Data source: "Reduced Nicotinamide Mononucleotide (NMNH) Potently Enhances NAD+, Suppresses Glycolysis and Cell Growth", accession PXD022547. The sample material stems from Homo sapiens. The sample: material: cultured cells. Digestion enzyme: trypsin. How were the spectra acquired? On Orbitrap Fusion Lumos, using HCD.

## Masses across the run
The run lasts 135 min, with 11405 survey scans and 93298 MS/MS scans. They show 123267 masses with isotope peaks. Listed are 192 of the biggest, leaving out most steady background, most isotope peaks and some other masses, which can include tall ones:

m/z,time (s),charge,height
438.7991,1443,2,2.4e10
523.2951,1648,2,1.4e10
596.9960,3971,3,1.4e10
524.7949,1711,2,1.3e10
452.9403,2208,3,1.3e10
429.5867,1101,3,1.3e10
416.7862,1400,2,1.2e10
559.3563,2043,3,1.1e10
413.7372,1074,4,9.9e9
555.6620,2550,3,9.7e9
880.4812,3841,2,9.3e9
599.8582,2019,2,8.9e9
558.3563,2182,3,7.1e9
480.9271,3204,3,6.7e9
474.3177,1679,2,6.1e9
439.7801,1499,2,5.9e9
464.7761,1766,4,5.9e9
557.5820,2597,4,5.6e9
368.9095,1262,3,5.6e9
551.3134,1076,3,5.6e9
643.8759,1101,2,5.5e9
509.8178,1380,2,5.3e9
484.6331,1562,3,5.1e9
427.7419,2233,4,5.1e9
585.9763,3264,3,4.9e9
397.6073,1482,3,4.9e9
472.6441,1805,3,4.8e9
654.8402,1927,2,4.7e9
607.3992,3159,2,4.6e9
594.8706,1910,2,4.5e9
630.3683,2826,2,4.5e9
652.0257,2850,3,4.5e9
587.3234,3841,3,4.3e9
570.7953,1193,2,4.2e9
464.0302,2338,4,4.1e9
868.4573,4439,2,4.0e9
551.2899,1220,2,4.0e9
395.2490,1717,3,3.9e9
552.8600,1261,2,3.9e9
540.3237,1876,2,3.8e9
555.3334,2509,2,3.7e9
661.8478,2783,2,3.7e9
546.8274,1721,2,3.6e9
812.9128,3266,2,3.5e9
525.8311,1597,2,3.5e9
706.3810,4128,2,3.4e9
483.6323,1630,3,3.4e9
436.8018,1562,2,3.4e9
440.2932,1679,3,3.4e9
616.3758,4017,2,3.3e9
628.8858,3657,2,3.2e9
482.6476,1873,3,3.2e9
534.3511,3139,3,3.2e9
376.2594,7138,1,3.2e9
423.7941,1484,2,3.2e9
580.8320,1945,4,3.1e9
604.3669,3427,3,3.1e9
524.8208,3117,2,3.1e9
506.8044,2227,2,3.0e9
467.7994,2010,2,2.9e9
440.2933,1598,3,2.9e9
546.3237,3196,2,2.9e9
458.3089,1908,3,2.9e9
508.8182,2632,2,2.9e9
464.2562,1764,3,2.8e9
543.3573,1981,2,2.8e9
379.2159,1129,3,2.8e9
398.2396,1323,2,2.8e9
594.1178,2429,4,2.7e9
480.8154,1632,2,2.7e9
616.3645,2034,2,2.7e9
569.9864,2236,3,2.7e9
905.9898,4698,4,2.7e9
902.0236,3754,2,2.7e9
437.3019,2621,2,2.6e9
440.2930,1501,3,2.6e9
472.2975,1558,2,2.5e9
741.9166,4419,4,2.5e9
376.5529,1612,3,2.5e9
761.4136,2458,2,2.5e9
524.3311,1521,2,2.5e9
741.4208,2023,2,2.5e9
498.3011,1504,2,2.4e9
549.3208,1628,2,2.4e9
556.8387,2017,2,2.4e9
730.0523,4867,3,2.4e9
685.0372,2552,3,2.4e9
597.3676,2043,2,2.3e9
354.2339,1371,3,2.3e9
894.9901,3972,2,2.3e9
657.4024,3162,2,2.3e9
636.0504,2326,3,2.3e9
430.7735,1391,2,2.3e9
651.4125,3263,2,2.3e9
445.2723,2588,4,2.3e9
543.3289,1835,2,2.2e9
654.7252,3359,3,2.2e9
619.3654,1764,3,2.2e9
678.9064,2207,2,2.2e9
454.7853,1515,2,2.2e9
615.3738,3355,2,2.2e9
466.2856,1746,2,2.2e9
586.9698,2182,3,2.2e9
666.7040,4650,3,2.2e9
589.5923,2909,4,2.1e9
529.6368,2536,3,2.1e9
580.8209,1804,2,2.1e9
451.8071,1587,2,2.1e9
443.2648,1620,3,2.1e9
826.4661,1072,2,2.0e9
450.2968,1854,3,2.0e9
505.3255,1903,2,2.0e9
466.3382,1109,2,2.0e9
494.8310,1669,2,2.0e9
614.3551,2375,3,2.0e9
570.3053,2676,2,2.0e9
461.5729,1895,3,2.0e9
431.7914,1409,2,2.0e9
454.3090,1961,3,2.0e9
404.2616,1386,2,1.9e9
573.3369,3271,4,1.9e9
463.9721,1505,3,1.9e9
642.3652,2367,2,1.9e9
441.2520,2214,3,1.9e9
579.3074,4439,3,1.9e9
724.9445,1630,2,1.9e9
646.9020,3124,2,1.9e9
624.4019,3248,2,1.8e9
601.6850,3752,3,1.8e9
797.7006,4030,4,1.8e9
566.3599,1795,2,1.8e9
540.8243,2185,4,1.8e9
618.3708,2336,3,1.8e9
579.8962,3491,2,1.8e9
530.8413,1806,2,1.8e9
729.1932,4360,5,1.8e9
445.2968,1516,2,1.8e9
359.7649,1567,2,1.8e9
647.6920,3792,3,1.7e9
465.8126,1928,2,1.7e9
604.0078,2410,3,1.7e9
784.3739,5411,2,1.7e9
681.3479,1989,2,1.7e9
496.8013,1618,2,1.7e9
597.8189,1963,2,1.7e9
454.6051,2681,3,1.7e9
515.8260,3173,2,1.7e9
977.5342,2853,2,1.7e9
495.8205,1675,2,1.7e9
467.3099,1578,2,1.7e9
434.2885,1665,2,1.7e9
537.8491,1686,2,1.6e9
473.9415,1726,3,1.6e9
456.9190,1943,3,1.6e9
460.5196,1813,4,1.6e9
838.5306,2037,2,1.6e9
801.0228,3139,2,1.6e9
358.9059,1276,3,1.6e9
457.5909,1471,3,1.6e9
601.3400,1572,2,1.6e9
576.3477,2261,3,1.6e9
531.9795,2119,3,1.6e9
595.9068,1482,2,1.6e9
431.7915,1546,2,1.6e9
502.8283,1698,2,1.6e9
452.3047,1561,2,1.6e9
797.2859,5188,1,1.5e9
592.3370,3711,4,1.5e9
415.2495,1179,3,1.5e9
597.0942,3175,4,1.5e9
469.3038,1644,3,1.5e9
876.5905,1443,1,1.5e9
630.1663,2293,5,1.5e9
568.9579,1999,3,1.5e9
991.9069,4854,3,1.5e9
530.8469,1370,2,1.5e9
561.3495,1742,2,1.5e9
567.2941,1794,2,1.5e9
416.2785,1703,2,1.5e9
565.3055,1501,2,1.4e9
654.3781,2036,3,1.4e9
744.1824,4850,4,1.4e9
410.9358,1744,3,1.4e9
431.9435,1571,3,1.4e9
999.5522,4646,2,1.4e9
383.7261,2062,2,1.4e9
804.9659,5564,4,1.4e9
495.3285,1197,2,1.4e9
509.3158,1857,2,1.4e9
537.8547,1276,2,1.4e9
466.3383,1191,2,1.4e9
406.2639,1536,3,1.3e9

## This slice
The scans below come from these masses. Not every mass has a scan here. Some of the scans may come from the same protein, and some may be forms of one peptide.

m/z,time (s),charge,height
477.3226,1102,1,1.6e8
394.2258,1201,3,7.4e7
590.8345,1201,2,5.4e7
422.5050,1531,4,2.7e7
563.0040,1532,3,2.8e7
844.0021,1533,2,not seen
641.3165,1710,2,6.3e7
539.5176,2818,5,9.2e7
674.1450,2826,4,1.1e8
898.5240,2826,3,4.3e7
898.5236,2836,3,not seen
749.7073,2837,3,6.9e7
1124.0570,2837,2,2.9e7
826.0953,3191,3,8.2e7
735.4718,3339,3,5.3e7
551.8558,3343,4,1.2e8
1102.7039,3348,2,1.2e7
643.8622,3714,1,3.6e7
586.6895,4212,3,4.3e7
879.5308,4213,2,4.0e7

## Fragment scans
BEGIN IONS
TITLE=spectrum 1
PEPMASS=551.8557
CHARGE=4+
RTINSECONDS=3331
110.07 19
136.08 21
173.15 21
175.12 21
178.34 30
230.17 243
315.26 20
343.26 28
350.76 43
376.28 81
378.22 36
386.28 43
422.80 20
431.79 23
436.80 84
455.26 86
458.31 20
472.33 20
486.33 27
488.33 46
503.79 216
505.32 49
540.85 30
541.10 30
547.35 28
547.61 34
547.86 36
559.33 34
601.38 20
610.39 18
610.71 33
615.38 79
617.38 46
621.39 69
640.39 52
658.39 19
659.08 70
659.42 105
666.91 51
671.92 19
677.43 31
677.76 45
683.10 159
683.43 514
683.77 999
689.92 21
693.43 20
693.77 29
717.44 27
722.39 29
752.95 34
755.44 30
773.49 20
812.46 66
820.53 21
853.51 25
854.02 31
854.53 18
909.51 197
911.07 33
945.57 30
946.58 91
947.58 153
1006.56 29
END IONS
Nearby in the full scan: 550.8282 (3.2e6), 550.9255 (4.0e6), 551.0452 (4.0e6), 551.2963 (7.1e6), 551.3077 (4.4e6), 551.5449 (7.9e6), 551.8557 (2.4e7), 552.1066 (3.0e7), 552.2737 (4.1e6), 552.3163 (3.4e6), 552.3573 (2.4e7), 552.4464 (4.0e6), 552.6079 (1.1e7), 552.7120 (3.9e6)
Best candidate: [+229.1629]-IK[+229.1629]ATVEELK[+229.1629]EK[+229.1629]
Conf.: 0.99
From: Luc7-like protein 3 (LUC7L3, O95232)
Peak assignments:
230.17,cleaved tag
436.80,b4++
376.28,y1
615.38,b7++
621.39,y10+++
666.91,y7++
505.32,y2
488.33,y4++
617.38,y6++
350.76,b2++
386.28,b3++
547.86,p-NH3++++ iso1
547.61,p-NH3++++
752.95,y9++
547.35,p-H2O++++
343.26,b1
486.33,b5++
717.44,y8++
431.79,y3++
315.26,a1
671.92,b8++
658.39,y7-NH3++
610.39,b10+++

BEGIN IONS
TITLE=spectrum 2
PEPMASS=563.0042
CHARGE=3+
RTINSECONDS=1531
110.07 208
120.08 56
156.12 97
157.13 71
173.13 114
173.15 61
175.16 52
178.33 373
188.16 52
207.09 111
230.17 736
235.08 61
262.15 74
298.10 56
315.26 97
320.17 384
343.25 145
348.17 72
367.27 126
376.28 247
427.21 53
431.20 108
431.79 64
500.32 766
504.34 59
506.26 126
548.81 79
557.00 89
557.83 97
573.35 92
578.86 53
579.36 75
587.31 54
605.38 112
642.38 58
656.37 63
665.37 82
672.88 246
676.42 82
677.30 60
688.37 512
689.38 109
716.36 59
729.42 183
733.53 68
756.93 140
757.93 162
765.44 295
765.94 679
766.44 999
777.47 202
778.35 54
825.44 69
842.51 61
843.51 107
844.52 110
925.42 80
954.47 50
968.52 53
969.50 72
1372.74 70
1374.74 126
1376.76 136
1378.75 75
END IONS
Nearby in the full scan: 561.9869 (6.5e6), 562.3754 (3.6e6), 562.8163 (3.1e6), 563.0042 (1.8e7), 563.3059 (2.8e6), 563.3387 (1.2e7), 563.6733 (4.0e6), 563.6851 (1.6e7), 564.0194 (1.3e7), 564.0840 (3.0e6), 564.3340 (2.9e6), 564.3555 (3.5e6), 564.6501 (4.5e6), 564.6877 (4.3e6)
Best candidate: [+229.1629]-ITEDHEK[+229.1629]K[+229.1629]
Conf.: 0.99
From: Ribosome production factor 2 homolog (RPF2, Q9H7B2)
Peak assignments:
500.32,y4++
230.17,cleaved tag
688.37,b4
376.28,y1
672.88,y7++
110.07,imm H
343.25,b1
367.27,y2++
315.26,a1
557.83,y5++
573.35,b3
557.00,p-H2O+++
733.53,y2
431.79,y3++
656.37,b7++
954.47,b6

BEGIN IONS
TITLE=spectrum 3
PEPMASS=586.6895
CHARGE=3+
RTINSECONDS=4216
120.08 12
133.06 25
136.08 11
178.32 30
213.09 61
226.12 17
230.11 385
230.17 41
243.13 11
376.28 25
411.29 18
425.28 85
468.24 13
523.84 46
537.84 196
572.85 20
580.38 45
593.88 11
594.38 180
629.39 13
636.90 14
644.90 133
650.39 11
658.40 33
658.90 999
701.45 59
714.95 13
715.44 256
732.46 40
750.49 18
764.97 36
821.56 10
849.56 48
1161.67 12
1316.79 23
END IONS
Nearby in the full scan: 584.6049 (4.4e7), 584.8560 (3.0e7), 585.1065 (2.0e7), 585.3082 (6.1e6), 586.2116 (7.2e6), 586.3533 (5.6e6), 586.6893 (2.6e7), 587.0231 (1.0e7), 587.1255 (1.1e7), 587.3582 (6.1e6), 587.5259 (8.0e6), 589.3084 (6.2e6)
Best candidate: [+229.1629]-YK[+229.1629]VPQLEIVPN
Conf.: 0.99
From: Alpha-S1-casein (CSN1S1, P02662, Bos taurus), a common contaminant
Peak assignments:
658.90,b7++
230.11,y2
715.44,b8++
537.84,b5++
594.38,b6++
425.28,b3++
213.09,y2-NH3
849.56,b3
230.17,cleaved tag
764.97,b9++
133.06,y1
1316.79,b7
750.49,b2
226.12,internal-PQ
468.24,internal-PQLE
136.08,imm Y
243.13,internal-LE
650.39,b7-NH3++
821.56,a3

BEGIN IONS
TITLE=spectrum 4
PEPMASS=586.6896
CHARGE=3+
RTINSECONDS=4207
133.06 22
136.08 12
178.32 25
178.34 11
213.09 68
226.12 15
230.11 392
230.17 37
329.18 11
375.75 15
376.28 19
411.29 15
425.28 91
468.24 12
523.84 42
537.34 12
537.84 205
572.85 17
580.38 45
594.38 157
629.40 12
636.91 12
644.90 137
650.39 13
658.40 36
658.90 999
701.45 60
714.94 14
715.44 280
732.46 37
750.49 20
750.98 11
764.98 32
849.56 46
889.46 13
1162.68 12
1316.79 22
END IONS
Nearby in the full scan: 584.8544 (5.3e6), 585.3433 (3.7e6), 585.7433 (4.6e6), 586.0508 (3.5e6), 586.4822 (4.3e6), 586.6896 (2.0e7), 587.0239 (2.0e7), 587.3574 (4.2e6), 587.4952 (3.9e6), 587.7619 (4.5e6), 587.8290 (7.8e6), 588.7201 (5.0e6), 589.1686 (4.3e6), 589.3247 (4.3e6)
The same precursor as scan 3 and at about the same time. Recurring here: scan 3's b5++, b6++, b7, b7++, b8++, b9++, y1 and y2.
Best candidate: [+229.1629]-YK[+229.1629]VPQLEIVPN
Conf.: 0.99
From: Alpha-S1-casein (CSN1S1, P02662, Bos taurus), a common contaminant
Peak assignments:
658.90,b7++
230.11,y2
715.44,b8++
537.84,b5++
594.38,b6++
425.28,b3++
213.09,y2-NH3
849.56,b3
230.17,cleaved tag
764.98,b9++
1316.79,b7
133.06,y1
750.49,b2
226.12,internal-PQ
375.75,b2++
650.39,b7-NH3++
468.24,internal-PQLE
136.08,imm Y
329.18,y3

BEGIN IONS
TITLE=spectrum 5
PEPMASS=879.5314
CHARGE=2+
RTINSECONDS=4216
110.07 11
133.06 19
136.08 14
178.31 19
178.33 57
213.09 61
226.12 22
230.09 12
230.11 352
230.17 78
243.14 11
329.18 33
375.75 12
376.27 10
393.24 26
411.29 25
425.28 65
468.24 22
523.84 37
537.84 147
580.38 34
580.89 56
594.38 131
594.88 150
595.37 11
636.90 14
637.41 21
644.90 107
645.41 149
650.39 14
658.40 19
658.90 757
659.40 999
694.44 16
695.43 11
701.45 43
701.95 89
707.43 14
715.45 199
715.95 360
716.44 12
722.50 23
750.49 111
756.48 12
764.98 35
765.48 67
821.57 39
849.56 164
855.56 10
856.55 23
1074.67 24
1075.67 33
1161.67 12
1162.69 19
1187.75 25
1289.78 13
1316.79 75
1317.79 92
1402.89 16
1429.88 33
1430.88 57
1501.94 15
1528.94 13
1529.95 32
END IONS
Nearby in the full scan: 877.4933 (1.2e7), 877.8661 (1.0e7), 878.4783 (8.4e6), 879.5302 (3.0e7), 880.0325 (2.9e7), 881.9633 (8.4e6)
Same neutral mass as scan 4, at another charge and at about the same time. Shared peaks include that scan's b6++, b7, b7++, b8++, b9++, y1, y2 and y3.
Best candidate: [+229.1629]-YK[+229.1629]VPQLEIVPN
Conf.: 0.99
From: Alpha-S1-casein (CSN1S1, P02662, Bos taurus), a common contaminant
Peak assignments:
659.40,b7++ iso1
658.90,b7++
230.11,y2
715.45,b8++
849.56,b3
594.88,b6++ iso1
537.84,b5++
594.38,b6++
750.49,b2
1317.79,b7 iso1
230.17,cleaved tag
1316.79,b7
213.09,y2-NH3
821.57,a3
764.98,b9++
329.18,y3
1075.67,b5 iso1
1429.88,b8
393.24,b1
1187.75,b6
1074.67,b5
722.50,a2
226.12,internal-PQ
468.24,internal-PQLE
133.06,y1
650.39,b7-NH3++
136.08,imm Y
1528.94,b9
243.14,internal-LE

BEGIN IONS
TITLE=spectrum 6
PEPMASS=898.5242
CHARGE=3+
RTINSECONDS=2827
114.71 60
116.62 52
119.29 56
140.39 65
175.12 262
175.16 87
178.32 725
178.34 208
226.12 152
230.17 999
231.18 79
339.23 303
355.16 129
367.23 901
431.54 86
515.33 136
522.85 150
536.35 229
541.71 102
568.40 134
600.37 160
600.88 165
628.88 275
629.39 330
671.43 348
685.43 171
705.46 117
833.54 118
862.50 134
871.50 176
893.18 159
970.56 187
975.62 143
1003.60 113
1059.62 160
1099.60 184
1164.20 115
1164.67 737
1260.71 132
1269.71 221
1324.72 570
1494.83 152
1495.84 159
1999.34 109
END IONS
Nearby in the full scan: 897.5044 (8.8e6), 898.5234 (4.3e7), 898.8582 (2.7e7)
Best candidate: [+229.1629]-HPIK[+229.1629]HQGLPQEVLNENLLR
Conf.: 0.99
From: Alpha-S1-casein (CSN1S1, P02662, Bos taurus), a common contaminant
Peak assignments:
230.17,cleaved tag
367.23,b1
1324.72,y11
629.39,b7++ iso1
339.23,a1
628.88,b7++
175.12,y1
536.35,b5++
970.56,y8
1099.60,y9
871.50,y7
685.43,b8++
600.88,b6++ iso1
600.37,b6++
1495.84,y13 iso1
1494.83,y13
515.33,y4
568.40,internal-PIK[+229.1629]
862.50,b11++
355.16,internal-PQE
705.46,internal-PIK[+229.1629]H

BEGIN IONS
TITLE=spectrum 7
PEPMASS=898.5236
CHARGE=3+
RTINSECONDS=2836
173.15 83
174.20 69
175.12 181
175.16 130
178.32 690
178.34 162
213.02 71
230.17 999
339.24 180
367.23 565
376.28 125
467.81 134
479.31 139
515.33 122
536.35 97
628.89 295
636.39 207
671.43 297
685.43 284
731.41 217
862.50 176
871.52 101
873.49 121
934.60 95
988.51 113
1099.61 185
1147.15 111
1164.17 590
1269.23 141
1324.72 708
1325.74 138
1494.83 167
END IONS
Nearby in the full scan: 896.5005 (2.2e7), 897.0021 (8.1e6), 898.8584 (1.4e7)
Same precursor as scan 6 and at about the same time. Recurring here: scan 6's b8++, b11++, y1, y4, y7, y9, y11 and y13.
Best candidate: [+229.1629]-HPIK[+229.1629]HQGLPQEVLNENLLR
Conf.: 0.99
From: Alpha-S1-casein (CSN1S1, P02662, Bos taurus), a common contaminant
Peak assignments:
230.17,cleaved tag
1324.72,y11
1164.17,y18++
367.23,b1
628.89,b7++
685.43,b8++
1099.61,y9
175.12,y1
339.24,a1
862.50,b11++
1494.83,y13
467.81,b4++
515.33,y4
1147.15,b16++
871.52,y7
536.35,b5++

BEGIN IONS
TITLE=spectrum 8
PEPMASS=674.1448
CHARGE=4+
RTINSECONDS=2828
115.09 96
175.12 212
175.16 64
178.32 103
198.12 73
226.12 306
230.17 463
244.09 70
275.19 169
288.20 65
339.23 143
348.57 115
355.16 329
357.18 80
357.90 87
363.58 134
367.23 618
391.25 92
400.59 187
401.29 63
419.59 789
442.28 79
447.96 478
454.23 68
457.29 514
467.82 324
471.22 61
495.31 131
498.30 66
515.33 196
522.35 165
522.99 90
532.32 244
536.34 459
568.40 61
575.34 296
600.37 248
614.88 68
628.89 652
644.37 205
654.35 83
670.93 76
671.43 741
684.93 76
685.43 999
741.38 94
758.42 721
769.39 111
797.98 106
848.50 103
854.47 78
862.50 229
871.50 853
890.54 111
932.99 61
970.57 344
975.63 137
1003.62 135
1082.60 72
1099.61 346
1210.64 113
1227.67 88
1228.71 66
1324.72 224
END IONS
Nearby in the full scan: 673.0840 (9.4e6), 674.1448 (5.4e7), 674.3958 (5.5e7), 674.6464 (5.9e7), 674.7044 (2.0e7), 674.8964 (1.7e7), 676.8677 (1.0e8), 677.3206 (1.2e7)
The same neutral mass as scan 6, at another charge and at about the same time. The peaks in common include scan 6's b8++, b11++, y1, y4, y7, y8, y9 and y11.
Best candidate: [+229.1629]-HPIK[+229.1629]HQGLPQEVLNENLLR
Conf.: 0.99
From: Alpha-S1-casein (CSN1S1, P02662, Bos taurus), a common contaminant
Peak assignments:
685.43,b8++
871.50,y7
419.59,b7+++
758.42,y6
628.89,b7++
367.23,b1
457.29,b8+++
230.17,cleaved tag
536.34,b5++
1099.61,y9
970.57,y8
355.16,internal-PQE
467.82,b4++
226.12,internal-PQ
575.34,b11+++
600.37,b6++
532.32,b10+++
862.50,b11++
1324.72,y11
175.12,y1
644.37,y5
515.33,y4
400.59,b6+++
339.23,a1
1210.64,y10-NH3
890.54,internal-PIK[+229.1629]HQG
797.98,b10++
741.38,y6-NH3
1227.67,y10
357.90,b5+++
654.35,y11-NH3++
357.18,internal-QEV
854.47,y7-NH3
198.12,internal-PQ-CO
244.09,internal-NE
454.23,internal-PQEV
498.30,y4-NH3
288.20,y2
401.29,y3
568.40,internal-PIK[+229.1629]
471.22,internal-LNEN

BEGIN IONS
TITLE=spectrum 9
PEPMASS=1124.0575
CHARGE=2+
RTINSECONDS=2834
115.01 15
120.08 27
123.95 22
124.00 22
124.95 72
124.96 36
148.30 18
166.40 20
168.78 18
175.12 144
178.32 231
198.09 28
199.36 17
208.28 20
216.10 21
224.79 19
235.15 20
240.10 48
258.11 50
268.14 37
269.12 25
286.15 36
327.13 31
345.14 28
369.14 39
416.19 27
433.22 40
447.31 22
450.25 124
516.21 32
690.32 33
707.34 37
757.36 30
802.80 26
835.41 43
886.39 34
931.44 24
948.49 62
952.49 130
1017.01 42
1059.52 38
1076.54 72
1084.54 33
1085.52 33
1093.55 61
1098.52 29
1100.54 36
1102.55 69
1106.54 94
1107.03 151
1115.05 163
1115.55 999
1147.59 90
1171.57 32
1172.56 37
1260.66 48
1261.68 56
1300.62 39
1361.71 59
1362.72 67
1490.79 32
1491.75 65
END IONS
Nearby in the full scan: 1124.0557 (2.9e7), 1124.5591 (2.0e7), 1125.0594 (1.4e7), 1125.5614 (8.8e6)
Best candidate: QSEQQRETLAQLQQEFQR
Conf.: 0.99
From: Prefoldin subunit 6 (PFDN6, O15212)
Peak assignments:
1115.55,p-NH3++
1115.05,p-H2O++
175.12,y1
450.25,y3
1147.59,y9
1076.54,y8
1362.72,y11 iso1
948.49,y7
1361.71,y11
258.11,internal-EQ
1260.66,y10
240.10,internal-EQ-H2O
835.41,y6
433.22,y3-NH3
1059.52,y8-NH3
1172.56,b10 iso1
707.34,y5
286.15,y2-NH3
1100.54,b9
886.39,b7
690.32,y5-NH3
1171.57,b10
327.13,b3-H2O
757.36,b6
345.14,b3
198.09,b2-H2O
120.08,imm F
216.10,b2

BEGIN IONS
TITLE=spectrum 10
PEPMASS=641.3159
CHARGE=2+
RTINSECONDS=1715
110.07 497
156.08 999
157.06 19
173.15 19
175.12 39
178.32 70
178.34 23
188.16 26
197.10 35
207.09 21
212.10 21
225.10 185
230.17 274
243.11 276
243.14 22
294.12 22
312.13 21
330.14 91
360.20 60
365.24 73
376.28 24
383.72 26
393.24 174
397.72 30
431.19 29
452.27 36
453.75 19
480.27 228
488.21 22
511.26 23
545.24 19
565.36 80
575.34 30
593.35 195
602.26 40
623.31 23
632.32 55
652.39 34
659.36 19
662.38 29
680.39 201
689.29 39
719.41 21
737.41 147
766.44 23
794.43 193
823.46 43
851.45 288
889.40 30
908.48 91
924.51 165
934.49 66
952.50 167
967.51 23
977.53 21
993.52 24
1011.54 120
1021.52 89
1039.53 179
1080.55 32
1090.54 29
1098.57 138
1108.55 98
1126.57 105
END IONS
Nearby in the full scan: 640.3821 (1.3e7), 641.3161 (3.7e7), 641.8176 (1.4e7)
Best candidate: [+229.1629]-YSLSGGGTSSH
Conf.: 0.99
From: Serine/threonine-protein kinase 24 (STK24, Q9Y6E0)
Peak assignments:
156.08,y1
110.07,imm H
851.45,b7
243.11,y2
230.17,cleaved tag
480.27,b2
680.39,b4
593.35,b3
794.43,b6
225.10,y2-H2O
1039.53,b9
393.24,b1
952.50,b8
924.51,a8
737.41,b5
1098.57,a10
1011.54,a9
1126.57,b10
1108.55,b10-H2O
330.14,y3
1021.52,b9-H2O
565.36,a3
365.24,a1
934.49,b8-H2O
632.32,p-H2O++
823.46,a7
602.26,y7
689.29,y8
452.27,a2
652.39,a4
575.34,b3-H2O
431.19,y4
662.38,b4-H2O
766.44,a6
488.21,y5
719.41,b5-H2O
312.13,y3-H2O
545.24,y6

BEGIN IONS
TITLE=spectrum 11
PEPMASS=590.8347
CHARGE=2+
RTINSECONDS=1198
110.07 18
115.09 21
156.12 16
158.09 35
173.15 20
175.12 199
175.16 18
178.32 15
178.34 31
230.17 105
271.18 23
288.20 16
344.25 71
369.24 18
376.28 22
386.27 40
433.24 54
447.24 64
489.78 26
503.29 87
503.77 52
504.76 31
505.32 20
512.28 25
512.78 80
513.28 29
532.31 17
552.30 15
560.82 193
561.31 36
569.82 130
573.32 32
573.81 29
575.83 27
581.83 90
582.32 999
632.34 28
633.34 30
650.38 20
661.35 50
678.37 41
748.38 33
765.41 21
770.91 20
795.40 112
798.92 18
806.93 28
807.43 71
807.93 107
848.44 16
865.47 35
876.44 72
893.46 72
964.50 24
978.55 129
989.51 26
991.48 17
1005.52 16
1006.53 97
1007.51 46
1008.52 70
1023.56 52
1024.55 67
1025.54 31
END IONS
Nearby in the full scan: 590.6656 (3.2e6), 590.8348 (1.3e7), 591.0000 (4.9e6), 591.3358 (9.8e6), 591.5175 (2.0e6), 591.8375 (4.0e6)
Best candidate: [+229.1629]-RYESQLR
Conf.: 0.99
From: Prefoldin subunit 6 (PFDN6, O15212)
Peak assignments:
582.32,p-NH3++
175.12,y1
795.40,y6
230.17,cleaved tag
581.83,p-H2O++
503.29,y4
893.46,b5
876.44,b5-NH3
447.24,b5++
503.77,b6++
661.35,b3-NH3
678.37,b3
386.27,b1
158.09,y1-NH3
865.47,a5
748.38,b4-NH3
632.34,y5
989.51,b6-NH3
271.18,y2-NH3
765.41,b4
650.38,a3
532.31,b2-NH3
288.20,y2

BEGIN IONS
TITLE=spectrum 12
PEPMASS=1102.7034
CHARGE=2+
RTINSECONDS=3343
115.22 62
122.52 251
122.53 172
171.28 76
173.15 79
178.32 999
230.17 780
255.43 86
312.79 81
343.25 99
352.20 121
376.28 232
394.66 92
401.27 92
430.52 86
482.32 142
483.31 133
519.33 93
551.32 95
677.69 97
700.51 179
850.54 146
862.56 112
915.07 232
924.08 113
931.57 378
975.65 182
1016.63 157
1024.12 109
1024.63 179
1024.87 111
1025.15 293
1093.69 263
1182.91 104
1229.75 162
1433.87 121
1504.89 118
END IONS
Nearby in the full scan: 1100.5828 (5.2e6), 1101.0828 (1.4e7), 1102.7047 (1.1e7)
Best candidate: [+229.1629]-IK[+229.1629]ATVEELK[+229.1629]EK[+229.1629]
Conf.: 0.99
From: Luc7-like protein 3 (LUC7L3, O95232)
Peak assignments:
230.17,cleaved tag
931.57,y10++
1093.69,p-H2O++
915.07,b10++
376.28,y1
975.65,y4
700.51,b2
1229.75,b7
850.54,b9++
1433.87,y8
1504.89,y9
862.56,y3
343.25,b1

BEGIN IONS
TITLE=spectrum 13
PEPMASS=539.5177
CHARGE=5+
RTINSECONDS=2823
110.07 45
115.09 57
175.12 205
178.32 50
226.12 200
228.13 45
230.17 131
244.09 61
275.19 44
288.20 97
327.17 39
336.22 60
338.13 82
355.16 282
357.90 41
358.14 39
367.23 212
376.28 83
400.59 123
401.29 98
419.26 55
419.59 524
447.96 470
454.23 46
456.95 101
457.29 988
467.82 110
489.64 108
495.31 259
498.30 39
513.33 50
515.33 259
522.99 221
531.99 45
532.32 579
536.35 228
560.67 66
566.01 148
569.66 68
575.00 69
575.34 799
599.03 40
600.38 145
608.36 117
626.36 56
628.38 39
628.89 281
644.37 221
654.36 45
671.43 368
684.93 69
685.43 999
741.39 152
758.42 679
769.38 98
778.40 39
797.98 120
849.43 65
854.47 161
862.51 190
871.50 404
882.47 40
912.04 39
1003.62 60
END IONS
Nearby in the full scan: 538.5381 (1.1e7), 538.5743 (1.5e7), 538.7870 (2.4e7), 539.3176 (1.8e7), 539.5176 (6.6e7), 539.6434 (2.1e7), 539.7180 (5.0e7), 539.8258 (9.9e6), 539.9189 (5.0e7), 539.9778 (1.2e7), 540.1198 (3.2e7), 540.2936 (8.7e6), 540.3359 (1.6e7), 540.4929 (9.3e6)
Same neutral mass as scan 6, in a different charge state and at about the same time. Shared peaks include scan 6's b5++, b6++, b7++, b8++, b11++, y1, y4 and y7.
Best candidate: [+229.1629]-HPIK[+229.1629]HQGLPQEVLNENLLR
Conf.: 0.99
From: Alpha-S1-casein (CSN1S1, P02662, Bos taurus), a common contaminant
Peak assignments:
685.43,b8++
457.29,b8+++
575.34,b11+++
758.42,y6
532.32,b10+++
419.59,b7+++
871.50,y7
355.16,internal-PQE
628.89,b7++
515.33,y4
536.35,b5++
644.37,y5
367.23,b1
175.12,y1
226.12,internal-PQ
862.51,b11++
854.47,y7-NH3
741.39,y6-NH3
600.38,b6++
230.17,cleaved tag
400.59,b6+++
797.98,b10++
608.36,b12+++
467.82,b4++
489.64,b9+++
401.29,y3
288.20,y2
244.09,internal-NE
626.36,y5-H2O
454.23,internal-PQEV
110.07,imm H
228.13,internal-LN
357.90,b5+++
912.04,b12++
498.30,y4-NH3
358.14,internal-NEN

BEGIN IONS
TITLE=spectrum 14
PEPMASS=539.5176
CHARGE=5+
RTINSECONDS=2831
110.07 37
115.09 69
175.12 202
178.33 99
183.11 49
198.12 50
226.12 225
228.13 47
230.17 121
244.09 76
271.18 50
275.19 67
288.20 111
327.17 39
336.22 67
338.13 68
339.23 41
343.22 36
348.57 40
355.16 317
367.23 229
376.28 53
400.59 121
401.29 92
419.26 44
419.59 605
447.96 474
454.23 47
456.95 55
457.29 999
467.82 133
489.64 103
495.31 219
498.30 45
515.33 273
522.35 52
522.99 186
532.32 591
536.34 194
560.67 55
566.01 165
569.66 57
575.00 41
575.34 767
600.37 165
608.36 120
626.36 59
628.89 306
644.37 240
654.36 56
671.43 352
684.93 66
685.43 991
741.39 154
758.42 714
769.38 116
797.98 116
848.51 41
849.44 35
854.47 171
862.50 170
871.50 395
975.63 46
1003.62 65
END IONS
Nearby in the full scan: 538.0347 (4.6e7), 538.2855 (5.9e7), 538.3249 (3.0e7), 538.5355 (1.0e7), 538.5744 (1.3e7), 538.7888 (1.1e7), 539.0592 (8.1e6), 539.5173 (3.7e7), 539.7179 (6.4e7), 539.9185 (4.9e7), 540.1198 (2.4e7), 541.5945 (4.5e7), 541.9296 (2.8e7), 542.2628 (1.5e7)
Same precursor as scan 13 and at about the same time. Recurring here: that scan's b12+++, y1, y2, y3, y4, y5, y6 and y7.
Best candidate: [+229.1629]-HPIK[+229.1629]HQGLPQEVLNENLLR
Conf.: 0.99
From: Alpha-S1-casein (CSN1S1, P02662, Bos taurus), a common contaminant
Peak assignments:
457.29,b8+++
685.43,b8++
575.34,b11+++
758.42,y6
419.59,b7+++
532.32,b10+++
871.50,y7
355.16,internal-PQE
628.89,b7++
515.33,y4
644.37,y5
367.23,b1
226.12,internal-PQ
175.12,y1
536.34,b5++
854.47,y7-NH3
862.50,b11++
600.37,b6++
741.39,y6-NH3
467.82,b4++
230.17,cleaved tag
400.59,b6+++
608.36,b12+++
797.98,b10++
288.20,y2
489.64,b9+++
401.29,y3
244.09,internal-NE
626.36,y5-H2O
654.36,y11-NH3++
198.12,internal-PQ-CO
271.18,y2-NH3
454.23,internal-PQEV
228.13,internal-LN
498.30,y4-NH3
339.23,a1
110.07,imm H

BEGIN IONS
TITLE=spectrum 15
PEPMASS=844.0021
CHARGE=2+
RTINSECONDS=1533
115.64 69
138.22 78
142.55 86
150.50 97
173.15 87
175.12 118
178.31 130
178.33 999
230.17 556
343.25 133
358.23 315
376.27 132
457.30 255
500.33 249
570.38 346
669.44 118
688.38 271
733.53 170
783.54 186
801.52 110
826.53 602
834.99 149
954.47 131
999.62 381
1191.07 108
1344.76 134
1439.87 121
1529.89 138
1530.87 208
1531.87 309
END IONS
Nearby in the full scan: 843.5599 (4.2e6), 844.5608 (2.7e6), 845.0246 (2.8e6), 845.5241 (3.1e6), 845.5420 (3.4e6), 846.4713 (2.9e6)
Same neutral mass as scan 2, in a different charge state and at about the same time. The peaks in common include that scan's b1, b4, b6, y1, y2 and y4++.
Best candidate: [+229.1629]-ITEDHEK[+229.1629]K[+229.1629]
Conf.: 0.95
From: Ribosome production factor 2 homolog (RPF2, Q9H7B2)
Peak assignments:
230.17,cleaved tag
999.62,y4
688.38,b4
500.33,y4++
733.53,y2
834.99,p-H2O++
1344.76,y7
343.25,b1
376.27,y1
954.47,b6

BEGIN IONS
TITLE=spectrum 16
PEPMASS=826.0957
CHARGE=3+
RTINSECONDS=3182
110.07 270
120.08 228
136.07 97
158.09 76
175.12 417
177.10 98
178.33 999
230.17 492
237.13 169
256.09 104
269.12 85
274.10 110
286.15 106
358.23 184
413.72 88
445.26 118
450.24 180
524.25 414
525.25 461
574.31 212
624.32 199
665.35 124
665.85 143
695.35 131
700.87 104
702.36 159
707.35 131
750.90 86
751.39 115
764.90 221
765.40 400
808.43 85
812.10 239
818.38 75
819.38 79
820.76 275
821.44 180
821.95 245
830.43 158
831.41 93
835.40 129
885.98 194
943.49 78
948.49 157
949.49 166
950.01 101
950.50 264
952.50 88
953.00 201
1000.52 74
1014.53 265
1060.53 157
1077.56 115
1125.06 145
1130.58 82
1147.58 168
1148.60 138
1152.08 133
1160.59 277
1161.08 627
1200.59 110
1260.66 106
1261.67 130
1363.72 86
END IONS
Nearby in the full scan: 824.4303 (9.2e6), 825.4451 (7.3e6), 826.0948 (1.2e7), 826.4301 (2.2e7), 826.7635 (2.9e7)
Relative to scan 9, the neutral mass is about 229.16 Da heavier. Shared peaks include that scan's y1, y3, y5, y6, y7, y9 and y10. Moved by the same mass: scan 9's b2 to 445.26, b3 to 574.31.
Best candidate: [+229.1629]-QSEQQRETLAQLQQEFQR
Conf.: 0.99
From: Prefoldin subunit 6 (PFDN6, O15212)
Peak assignments:
230.17,cleaved tag
175.12,y1
765.40,b11++ iso1
120.08,imm F
764.90,b11++
574.31,b3
358.23,b1
450.24,y3
821.44,b12++
1147.58,y9
949.49,b14++
702.36,b4
830.43,b5
948.49,y7
665.85,b9++ iso1
707.35,y5
1261.67,y10 iso1
835.40,y6
665.35,b9++
445.26,b2
286.15,y2-NH3
1260.66,y10
700.87,b10++
943.49,y15-NH3++
158.09,y1-NH3
818.38,y6-NH3

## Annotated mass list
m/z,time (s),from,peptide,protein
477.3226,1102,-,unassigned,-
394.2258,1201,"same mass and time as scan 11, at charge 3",[+229.1629]-RYESQLR,PFDN6
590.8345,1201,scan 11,[+229.1629]-RYESQLR,PFDN6
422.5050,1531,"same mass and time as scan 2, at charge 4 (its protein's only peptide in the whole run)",[+229.1629]-ITEDHEK[+229.1629]K[+229.1629],RPF2 (rests on one peptide)
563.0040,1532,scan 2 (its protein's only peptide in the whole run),[+229.1629]-ITEDHEK[+229.1629]K[+229.1629],RPF2 (rests on one peptide)
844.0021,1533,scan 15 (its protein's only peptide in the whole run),[+229.1629]-ITEDHEK[+229.1629]K[+229.1629],RPF2 (rests on one peptide)
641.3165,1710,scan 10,[+229.1629]-YSLSGGGTSSH,STK24
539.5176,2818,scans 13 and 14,[+229.1629]-HPIK[+229.1629]HQGLPQEVLNENLLR,"CSN1S1 of Bos taurus, a contaminant"
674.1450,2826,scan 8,[+229.1629]-HPIK[+229.1629]HQGLPQEVLNENLLR,"CSN1S1 of Bos taurus, a contaminant"
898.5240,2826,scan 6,[+229.1629]-HPIK[+229.1629]HQGLPQEVLNENLLR,"CSN1S1 of Bos taurus, a contaminant"
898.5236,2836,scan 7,[+229.1629]-HPIK[+229.1629]HQGLPQEVLNENLLR,"CSN1S1 of Bos taurus, a contaminant"
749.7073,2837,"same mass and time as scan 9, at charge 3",QSEQQRETLAQLQQEFQR,PFDN6
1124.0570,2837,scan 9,QSEQQRETLAQLQQEFQR,PFDN6
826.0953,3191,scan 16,[+229.1629]-QSEQQRETLAQLQQEFQR,PFDN6
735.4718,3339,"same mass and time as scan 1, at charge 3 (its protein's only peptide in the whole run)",[+229.1629]-IK[+229.1629]ATVEELK[+229.1629]EK[+229.1629],LUC7L3 (rests on one peptide)
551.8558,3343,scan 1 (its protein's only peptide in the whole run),[+229.1629]-IK[+229.1629]ATVEELK[+229.1629]EK[+229.1629],LUC7L3 (rests on one peptide)
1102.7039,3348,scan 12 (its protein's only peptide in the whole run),[+229.1629]-IK[+229.1629]ATVEELK[+229.1629]EK[+229.1629],LUC7L3 (rests on one peptide)
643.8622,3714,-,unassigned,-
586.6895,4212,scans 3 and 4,[+229.1629]-YK[+229.1629]VPQLEIVPN,"CSN1S1 of Bos taurus, a contaminant"
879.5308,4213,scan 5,[+229.1629]-YK[+229.1629]VPQLEIVPN,"CSN1S1 of Bos taurus, a contaminant"

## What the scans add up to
- Scans 3, 4, 5, 6, 7, 8, 13 and 14: 2 peptides of Alpha-S1-casein (CSN1S1, P02662, Bos taurus), a common contaminant. These scans cover residues 19-37 and 119-129 of its 214 residues.
- Scans 9, 11 and 16: 2 peptides of Prefoldin subunit 6 (PFDN6, O15212). These scans cover residues 89-95 and 100-117 of its 129 residues.